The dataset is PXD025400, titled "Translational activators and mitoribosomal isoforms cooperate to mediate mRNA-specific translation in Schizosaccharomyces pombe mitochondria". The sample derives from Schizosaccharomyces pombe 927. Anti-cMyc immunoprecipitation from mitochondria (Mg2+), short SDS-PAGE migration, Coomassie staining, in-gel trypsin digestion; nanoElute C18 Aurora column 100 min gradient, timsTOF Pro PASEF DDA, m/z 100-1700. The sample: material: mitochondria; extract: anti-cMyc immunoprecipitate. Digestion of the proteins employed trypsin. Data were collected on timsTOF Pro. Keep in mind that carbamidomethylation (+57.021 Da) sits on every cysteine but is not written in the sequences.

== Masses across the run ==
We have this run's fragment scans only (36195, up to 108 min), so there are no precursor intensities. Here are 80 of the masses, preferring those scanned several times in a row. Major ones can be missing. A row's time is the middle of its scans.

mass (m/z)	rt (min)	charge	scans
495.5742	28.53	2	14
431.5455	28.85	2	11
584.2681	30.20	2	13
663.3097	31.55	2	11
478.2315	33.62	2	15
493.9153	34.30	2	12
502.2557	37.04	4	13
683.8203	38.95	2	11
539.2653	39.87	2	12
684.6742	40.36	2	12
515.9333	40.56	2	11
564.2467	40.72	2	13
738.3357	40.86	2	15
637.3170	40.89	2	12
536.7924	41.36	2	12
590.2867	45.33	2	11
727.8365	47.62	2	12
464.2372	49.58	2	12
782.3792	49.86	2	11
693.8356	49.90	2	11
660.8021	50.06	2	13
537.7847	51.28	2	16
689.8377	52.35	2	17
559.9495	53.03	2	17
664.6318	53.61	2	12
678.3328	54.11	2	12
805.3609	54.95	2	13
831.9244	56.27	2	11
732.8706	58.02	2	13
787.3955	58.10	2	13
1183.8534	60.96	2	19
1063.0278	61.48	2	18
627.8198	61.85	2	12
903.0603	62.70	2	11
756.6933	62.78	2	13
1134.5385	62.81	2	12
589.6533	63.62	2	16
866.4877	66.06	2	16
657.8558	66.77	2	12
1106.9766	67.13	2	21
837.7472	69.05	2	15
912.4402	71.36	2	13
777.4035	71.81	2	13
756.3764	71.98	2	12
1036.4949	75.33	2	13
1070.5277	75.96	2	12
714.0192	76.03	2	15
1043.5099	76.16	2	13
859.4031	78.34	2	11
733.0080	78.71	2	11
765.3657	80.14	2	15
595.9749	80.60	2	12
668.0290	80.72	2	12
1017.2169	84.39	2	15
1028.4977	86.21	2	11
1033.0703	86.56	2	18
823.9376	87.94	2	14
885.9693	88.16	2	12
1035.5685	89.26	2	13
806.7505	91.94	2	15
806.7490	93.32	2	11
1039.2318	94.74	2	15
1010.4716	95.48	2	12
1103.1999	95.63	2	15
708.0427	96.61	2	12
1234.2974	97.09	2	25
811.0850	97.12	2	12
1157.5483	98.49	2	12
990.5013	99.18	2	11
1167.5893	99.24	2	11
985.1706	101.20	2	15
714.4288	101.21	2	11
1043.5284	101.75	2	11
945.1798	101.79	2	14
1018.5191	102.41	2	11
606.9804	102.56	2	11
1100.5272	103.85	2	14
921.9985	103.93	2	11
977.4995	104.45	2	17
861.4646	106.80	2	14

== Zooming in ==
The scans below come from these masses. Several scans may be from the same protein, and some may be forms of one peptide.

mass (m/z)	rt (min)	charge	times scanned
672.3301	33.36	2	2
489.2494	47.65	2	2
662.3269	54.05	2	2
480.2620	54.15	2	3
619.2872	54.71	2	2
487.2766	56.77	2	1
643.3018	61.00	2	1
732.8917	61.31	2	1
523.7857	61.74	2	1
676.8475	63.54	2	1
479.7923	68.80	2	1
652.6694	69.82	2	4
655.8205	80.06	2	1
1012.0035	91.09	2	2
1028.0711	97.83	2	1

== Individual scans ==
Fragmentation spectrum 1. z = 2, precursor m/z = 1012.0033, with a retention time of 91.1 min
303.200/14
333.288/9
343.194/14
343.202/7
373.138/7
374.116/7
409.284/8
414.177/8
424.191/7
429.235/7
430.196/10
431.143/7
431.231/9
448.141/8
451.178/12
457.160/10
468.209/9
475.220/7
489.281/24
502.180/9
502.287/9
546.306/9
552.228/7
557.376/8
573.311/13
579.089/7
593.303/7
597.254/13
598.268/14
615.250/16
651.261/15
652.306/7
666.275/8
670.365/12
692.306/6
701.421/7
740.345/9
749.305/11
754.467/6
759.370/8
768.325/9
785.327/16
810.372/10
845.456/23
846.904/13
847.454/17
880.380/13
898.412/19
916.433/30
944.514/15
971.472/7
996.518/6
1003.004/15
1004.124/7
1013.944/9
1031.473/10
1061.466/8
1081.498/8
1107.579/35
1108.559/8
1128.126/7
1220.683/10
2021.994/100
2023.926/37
ID: EAGLDESTLYVDQIWVGK, fairly confident, 90%
From: Large ribosomal subunit protein uL22m (mrpl22, O74464)
Assignments:
1107.58  y9
916.43  b9
489.28  y4
845.46  y7
898.41  b9-H2O
785.33  b8-H2O
615.25  b6
944.51  y8
1003.00  parent-H2O²⁺
303.20  y3
597.25  b6-H2O
1220.68  y10
468.21  b5-H2O
1061.47  b10-H2O

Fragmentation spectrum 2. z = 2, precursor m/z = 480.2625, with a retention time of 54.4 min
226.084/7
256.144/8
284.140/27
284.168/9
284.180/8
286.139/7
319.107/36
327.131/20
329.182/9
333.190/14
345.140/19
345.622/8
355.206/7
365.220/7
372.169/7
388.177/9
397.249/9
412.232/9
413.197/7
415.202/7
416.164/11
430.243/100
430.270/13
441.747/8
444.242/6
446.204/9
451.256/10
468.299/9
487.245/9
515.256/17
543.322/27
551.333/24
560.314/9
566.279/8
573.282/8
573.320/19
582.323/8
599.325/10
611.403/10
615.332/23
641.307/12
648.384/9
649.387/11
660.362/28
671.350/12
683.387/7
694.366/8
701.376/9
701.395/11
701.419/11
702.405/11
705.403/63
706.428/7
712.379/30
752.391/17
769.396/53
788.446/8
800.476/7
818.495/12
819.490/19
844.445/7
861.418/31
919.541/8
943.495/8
ID: WLSPVETK, tentative, 55%
From: U3 small nucleolar RNA-associated protein 10 (utp10, O60179), if the peptide is right
Assignments:
712.38  b6
660.36  y6
573.32  y5
694.37  b6-H2O

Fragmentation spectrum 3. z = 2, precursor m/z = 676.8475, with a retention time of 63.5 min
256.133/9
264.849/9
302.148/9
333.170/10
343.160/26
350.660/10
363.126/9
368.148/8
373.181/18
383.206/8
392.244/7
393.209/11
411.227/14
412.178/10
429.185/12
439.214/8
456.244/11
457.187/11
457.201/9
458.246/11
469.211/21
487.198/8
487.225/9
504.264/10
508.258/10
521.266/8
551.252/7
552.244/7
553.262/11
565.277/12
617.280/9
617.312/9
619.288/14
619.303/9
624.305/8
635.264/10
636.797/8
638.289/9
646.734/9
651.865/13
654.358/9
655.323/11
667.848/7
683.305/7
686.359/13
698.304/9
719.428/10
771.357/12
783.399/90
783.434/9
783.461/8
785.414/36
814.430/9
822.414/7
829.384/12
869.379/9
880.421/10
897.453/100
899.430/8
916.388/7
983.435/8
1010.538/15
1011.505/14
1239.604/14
ID: INDINPAGFYTK, confident, 99%
From: Probable V-type proton ATPase 20 kDa proteolipid subunit (vma16, O14046)
Assignments:
897.45  y8
783.40  y7
343.16  b3
469.21  int GFYT
1010.54  y9
411.23  y3
1239.60  y11
686.36  y6
456.24  b4
553.26  b5-NH3
393.21  y3-H2O
880.42  y8-NH3
383.21  y7-H2O²⁺
439.21  b4-NH3
667.85  parent-H2O²⁺

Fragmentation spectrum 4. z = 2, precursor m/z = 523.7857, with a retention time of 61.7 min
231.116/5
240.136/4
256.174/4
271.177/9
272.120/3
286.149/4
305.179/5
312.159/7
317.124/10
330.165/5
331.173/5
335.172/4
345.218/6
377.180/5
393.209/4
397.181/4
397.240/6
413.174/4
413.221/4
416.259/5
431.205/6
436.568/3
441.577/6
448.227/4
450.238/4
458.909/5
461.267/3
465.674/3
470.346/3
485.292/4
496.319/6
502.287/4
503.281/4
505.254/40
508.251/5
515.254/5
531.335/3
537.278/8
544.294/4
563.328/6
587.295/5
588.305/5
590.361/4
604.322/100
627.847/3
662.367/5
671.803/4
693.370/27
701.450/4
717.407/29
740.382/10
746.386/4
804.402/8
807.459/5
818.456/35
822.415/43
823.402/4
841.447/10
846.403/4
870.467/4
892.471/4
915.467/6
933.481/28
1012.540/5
ID: IDTLVGCIR, confident, 99%
From: U3 small nucleolar RNA-associated protein 10 (utp10, O60179)
Assignments:
604.32  y5
505.25  y4
818.46  y7
717.41  y6
933.48  y8
271.18  y2-NH3
915.47  y8-H2O
431.21  y3-NH3
587.30  y5-NH3
330.17  b3

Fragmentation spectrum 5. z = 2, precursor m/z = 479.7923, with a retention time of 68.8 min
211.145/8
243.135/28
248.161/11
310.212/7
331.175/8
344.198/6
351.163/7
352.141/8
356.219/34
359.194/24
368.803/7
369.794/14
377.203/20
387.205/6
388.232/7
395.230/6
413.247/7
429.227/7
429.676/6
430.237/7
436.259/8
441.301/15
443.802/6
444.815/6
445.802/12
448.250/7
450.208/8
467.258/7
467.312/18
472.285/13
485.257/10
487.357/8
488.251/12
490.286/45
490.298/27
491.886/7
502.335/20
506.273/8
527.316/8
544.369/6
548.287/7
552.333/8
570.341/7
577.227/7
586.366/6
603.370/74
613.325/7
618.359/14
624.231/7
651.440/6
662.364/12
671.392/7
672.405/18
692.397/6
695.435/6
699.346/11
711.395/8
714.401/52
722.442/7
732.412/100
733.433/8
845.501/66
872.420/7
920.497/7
ID: ILELLETK, confident, 99%
From: U3 small nucleolar RNA-associated protein 10 (utp10, O60179)
Assignments:
732.41  y6
603.37  y5
845.50  y7
714.40  y6-H2O
490.29  y4
356.22  b3
243.14  int LE
359.19  y3-H2O
377.20  y3
472.29  y4-H2O
248.16  y2
485.26  int ELLE

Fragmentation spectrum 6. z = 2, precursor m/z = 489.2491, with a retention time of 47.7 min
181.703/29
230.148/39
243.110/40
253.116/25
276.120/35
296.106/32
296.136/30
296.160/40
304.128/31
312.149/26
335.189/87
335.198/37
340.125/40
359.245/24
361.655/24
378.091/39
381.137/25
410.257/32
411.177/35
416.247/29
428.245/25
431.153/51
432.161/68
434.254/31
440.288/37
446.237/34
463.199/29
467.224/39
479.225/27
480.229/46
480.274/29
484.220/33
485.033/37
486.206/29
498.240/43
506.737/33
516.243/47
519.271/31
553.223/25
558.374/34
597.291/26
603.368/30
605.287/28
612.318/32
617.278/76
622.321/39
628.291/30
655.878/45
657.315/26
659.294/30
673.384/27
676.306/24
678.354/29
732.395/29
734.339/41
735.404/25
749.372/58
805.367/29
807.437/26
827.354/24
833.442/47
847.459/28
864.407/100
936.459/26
ID: IDEWVSTK, leaning, 65%
From: Uncharacterized mitochondrial carrier C17H9.08 (SPAC17H9.08, O13805), if the peptide is right
Assignments:
864.41  y7
335.19  y3
749.37  y6
230.15  y2-H2O
434.25  y4
416.25  y4-H2O

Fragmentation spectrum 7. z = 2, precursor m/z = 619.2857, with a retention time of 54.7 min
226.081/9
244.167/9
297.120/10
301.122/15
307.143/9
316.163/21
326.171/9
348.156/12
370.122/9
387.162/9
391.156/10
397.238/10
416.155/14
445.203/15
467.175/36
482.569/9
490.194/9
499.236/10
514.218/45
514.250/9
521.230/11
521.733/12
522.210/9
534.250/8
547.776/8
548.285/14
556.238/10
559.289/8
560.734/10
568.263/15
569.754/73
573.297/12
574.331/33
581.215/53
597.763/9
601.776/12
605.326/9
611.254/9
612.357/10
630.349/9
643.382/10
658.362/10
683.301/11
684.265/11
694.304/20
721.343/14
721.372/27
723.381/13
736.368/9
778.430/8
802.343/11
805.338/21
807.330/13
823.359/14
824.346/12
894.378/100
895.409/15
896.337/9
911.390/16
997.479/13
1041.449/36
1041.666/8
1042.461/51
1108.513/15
ID: VPFAEINCCK, confident, 99%
From: Zinc-type alcohol dehydrogenase-like protein C1198.01 (SPBC1198.01, Q9P6I8)
Assignments:
894.38  y7
569.75  y9²⁺
581.22  y4
467.18  y3
1041.45  y8
316.16  int PFA
805.34  y6-H2O
694.30  y5
823.36  y6
348.16  int FAE
521.73  y8²⁺+i
521.23  y8²⁺
307.14  y2

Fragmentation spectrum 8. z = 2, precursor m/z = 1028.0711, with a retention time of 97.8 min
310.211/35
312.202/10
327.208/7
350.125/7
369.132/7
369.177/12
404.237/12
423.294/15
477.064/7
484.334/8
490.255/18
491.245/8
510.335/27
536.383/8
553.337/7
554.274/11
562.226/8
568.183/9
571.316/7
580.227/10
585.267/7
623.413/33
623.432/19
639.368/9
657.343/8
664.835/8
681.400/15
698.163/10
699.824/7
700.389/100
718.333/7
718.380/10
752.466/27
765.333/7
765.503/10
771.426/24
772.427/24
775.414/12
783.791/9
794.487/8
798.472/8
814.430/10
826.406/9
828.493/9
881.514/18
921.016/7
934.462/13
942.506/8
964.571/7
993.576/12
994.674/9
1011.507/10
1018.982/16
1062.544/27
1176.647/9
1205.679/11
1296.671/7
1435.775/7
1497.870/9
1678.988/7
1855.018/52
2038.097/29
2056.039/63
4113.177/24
ID: ISPVLIEQIQYAPLLDDK, confident, 99%
From: U3 small nucleolar RNA-associated protein 10 (utp10, O60179)
Assignments:
700.39  y6
1855.02  y16
310.21  int PVL
623.41  b6
510.34  b5
752.47  b7
1062.54  y9
771.43  y7
490.26  y4
1435.78  b13-NH3
1678.99  b15

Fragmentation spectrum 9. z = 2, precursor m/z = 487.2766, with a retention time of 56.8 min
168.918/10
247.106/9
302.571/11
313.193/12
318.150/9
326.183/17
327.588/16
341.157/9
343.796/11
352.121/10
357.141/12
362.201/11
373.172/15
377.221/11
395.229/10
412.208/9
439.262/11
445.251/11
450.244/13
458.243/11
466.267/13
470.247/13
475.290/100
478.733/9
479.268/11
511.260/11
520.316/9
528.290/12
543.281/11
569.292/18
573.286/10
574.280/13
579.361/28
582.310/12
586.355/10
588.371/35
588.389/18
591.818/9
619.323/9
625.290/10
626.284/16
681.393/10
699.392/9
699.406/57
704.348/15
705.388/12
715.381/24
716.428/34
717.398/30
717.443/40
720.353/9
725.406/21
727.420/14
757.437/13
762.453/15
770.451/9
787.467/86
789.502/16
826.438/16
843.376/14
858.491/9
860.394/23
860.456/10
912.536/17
ID: WAQILGASK, confident, 99%
From: Zinc-type alcohol dehydrogenase-like protein C1198.01 (SPBC1198.01, Q9P6I8)
Assignments:
475.29  y5
787.47  y8
699.41  y7-NH3
588.37  y6
716.43  y7
362.20  y4

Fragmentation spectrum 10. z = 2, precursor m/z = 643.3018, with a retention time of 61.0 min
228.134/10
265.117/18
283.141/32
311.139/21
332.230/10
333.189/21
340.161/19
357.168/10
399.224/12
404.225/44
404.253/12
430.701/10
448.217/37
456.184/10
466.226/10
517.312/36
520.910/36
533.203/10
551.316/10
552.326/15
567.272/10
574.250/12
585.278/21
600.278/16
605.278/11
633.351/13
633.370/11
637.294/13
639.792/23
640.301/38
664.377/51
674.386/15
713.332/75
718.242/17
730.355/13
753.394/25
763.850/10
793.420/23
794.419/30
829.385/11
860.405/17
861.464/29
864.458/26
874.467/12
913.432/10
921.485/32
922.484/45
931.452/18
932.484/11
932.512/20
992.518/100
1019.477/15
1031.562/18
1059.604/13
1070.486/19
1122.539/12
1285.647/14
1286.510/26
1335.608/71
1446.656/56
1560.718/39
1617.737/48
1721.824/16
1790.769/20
ID: unknown
Some peaks fit a peptide that may have been co-isolated: YEAGAEFLASAR (2+), giving y3 333.19, y4 404.23, y5 517.31, y6 664.38, y7 793.42, y8 864.46, y9 921.49, y10 992.52

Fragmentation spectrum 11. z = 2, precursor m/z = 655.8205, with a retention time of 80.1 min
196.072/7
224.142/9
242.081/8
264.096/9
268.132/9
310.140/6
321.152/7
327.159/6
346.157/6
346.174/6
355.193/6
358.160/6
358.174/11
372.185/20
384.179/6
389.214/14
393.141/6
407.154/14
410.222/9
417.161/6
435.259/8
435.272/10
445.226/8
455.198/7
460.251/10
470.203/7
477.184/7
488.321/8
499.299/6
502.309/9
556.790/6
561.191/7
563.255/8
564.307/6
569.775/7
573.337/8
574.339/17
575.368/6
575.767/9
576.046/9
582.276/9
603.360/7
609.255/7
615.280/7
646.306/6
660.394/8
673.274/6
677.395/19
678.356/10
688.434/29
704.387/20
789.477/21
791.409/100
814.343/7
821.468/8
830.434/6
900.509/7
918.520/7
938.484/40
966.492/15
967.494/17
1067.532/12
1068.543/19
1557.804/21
ID: GSDIFSMLANQK, confident, 99%
From: Large ribosomal subunit protein uL22m (mrpl22, O74464)
Assignments:
791.41  y7
938.48  y8
372.19  y3-NH3
704.39  y6
389.21  y3
460.25  y4
242.08  b3-H2O
573.34  y5

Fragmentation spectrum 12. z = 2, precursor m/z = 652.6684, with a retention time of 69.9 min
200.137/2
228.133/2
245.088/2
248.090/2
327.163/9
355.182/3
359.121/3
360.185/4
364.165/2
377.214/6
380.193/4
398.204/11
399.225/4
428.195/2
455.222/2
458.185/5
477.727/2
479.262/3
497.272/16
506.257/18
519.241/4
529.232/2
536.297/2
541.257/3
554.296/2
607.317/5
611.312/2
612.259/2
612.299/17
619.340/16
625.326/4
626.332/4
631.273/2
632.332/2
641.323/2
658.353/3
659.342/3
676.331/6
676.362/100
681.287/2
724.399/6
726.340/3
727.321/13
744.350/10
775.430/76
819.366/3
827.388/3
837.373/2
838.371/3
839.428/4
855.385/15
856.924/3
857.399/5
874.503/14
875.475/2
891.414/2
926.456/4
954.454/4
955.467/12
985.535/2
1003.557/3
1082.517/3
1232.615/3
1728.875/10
ID: none found

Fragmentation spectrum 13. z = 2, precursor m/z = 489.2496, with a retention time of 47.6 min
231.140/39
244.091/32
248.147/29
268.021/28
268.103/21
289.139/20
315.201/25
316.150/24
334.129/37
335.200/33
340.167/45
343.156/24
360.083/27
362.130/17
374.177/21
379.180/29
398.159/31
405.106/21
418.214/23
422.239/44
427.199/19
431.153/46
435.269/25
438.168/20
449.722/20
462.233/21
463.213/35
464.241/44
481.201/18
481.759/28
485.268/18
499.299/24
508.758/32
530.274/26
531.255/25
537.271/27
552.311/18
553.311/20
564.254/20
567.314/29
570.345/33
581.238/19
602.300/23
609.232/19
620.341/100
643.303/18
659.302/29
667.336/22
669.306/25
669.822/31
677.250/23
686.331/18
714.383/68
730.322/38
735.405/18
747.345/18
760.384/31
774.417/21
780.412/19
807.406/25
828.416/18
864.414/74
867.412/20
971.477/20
ID: IDEWVSTK, tentative, 45%
From: Uncharacterized mitochondrial carrier C17H9.08 (SPAC17H9.08, O13805), if the peptide is right
Assignments:
620.34  y5
864.41  y7
643.30  b5

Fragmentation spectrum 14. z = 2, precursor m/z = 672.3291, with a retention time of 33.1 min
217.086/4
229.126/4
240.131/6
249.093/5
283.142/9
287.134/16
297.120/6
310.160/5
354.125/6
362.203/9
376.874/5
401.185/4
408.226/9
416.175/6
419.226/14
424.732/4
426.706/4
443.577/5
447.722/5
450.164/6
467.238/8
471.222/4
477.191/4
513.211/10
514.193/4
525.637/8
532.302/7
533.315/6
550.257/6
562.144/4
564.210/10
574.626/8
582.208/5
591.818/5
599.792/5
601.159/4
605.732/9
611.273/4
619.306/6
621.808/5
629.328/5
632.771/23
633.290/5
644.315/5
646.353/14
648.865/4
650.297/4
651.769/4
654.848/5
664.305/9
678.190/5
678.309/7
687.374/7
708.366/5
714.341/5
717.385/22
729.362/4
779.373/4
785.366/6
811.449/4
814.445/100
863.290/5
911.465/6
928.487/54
ID: ESAQNPANLGSQK, confident, 99%
From: Large ribosomal subunit protein uL22m (mrpl22, O74464)
Assignments:
814.45  y8
928.49  y9
717.39  y7
287.13  int SAQ
646.35  y6
419.23  y4
362.20  y3
283.14  int NPA
532.30  y5
911.47  y9-NH3
416.18  b4
629.33  y6-NH3

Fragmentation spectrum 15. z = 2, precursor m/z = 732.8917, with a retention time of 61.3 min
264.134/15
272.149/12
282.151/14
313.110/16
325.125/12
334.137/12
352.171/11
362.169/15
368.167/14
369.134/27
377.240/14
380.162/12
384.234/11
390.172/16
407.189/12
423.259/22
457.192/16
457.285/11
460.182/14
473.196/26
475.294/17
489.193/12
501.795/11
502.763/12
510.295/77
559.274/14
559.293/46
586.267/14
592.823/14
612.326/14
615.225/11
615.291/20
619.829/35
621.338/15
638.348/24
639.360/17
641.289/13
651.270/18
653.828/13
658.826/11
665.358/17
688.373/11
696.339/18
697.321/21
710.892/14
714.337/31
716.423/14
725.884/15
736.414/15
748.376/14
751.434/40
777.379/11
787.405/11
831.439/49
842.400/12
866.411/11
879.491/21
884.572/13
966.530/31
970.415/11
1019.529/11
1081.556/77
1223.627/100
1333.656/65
ID: IQAADSQIQSYIK, confident, 99%
From: Chromatin modification-related protein png1 (png1, O42871)
Assignments:
1223.63  y11
510.30  y4
1081.56  y9
1333.66  y12-H2O
751.43  y6
714.34  b7
966.53  y8
638.35  y5
423.26  y3
879.49  y7
697.32  b7-NH3
696.34  b7-H2O
612.33  y11²⁺

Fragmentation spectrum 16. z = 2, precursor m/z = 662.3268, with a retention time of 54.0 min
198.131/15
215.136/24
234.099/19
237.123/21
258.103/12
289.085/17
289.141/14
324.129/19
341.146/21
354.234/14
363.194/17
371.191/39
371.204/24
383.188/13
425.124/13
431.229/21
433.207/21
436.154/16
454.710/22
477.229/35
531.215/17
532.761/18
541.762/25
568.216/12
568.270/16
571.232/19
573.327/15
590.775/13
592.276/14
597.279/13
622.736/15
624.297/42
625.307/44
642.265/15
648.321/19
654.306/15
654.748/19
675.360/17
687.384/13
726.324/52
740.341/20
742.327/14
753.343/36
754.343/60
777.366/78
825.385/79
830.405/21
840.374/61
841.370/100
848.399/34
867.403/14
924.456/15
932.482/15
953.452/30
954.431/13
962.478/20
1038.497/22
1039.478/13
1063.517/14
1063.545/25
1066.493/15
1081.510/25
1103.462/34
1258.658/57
ID: LEQLSEFNSEK, confident, 99%
From: U3 small nucleolar RNA-associated protein 10 (utp10, O60179)
Assignments:
840.37  y7
624.30  y5
371.19  b3
753.34  y6
477.23  y4
953.45  y8
1081.51  y9
215.14  a2
830.41  b7-NH3
1063.52  y9-H2O
597.28  y10-NH3²⁺

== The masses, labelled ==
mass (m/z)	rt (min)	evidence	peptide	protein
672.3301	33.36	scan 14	ESAQNPANLGSQK	mrpl22
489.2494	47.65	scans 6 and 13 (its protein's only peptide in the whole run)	IDEWVSTK (uncertain)	SPAC17H9.08, if the peptide is right (rests on one peptide)
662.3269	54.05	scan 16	LEQLSEFNSEK	utp10
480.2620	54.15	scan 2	WLSPVETK (uncertain)	utp10, if the peptide is right
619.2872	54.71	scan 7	VPFAEINCCK	SPBC1198.01
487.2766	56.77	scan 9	WAQILGASK	SPBC1198.01
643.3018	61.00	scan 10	unknown	-
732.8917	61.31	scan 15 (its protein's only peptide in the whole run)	IQAADSQIQSYIK	png1 (rests on one peptide)
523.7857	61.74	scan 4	IDTLVGCIR	utp10
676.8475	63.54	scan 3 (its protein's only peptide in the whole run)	INDINPAGFYTK	vma16 (rests on one peptide)
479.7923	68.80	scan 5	ILELLETK	utp10
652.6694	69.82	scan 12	unknown	-
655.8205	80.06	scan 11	GSDIFSMLANQK	mrpl22
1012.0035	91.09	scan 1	EAGLDESTLYVDQIWVGK	mrpl22
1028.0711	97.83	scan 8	ISPVLIEQIQYAPLLDDK	utp10

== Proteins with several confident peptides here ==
- Scans 1, 11 and 14: 3 peptides of Large ribosomal subunit protein uL22m (mrpl22, O74464). These scans cover residues 49-73 and 163-180 of its 249 residues.
- Scans 4, 5, 8 and 16: 4 peptides of U3 small nucleolar RNA-associated protein 10 (utp10, O60179). These scans cover residues 661-671, 794-801, 859-867 and 1528-1545 of its 1649 residues. Scan 2 may belong here too.
- Scans 7 and 9: 2 peptides of Zinc-type alcohol dehydrogenase-like protein C1198.01 (SPBC1198.01, Q9P6I8). These scans cover residues 181-190 and 240-248 of its 423 residues.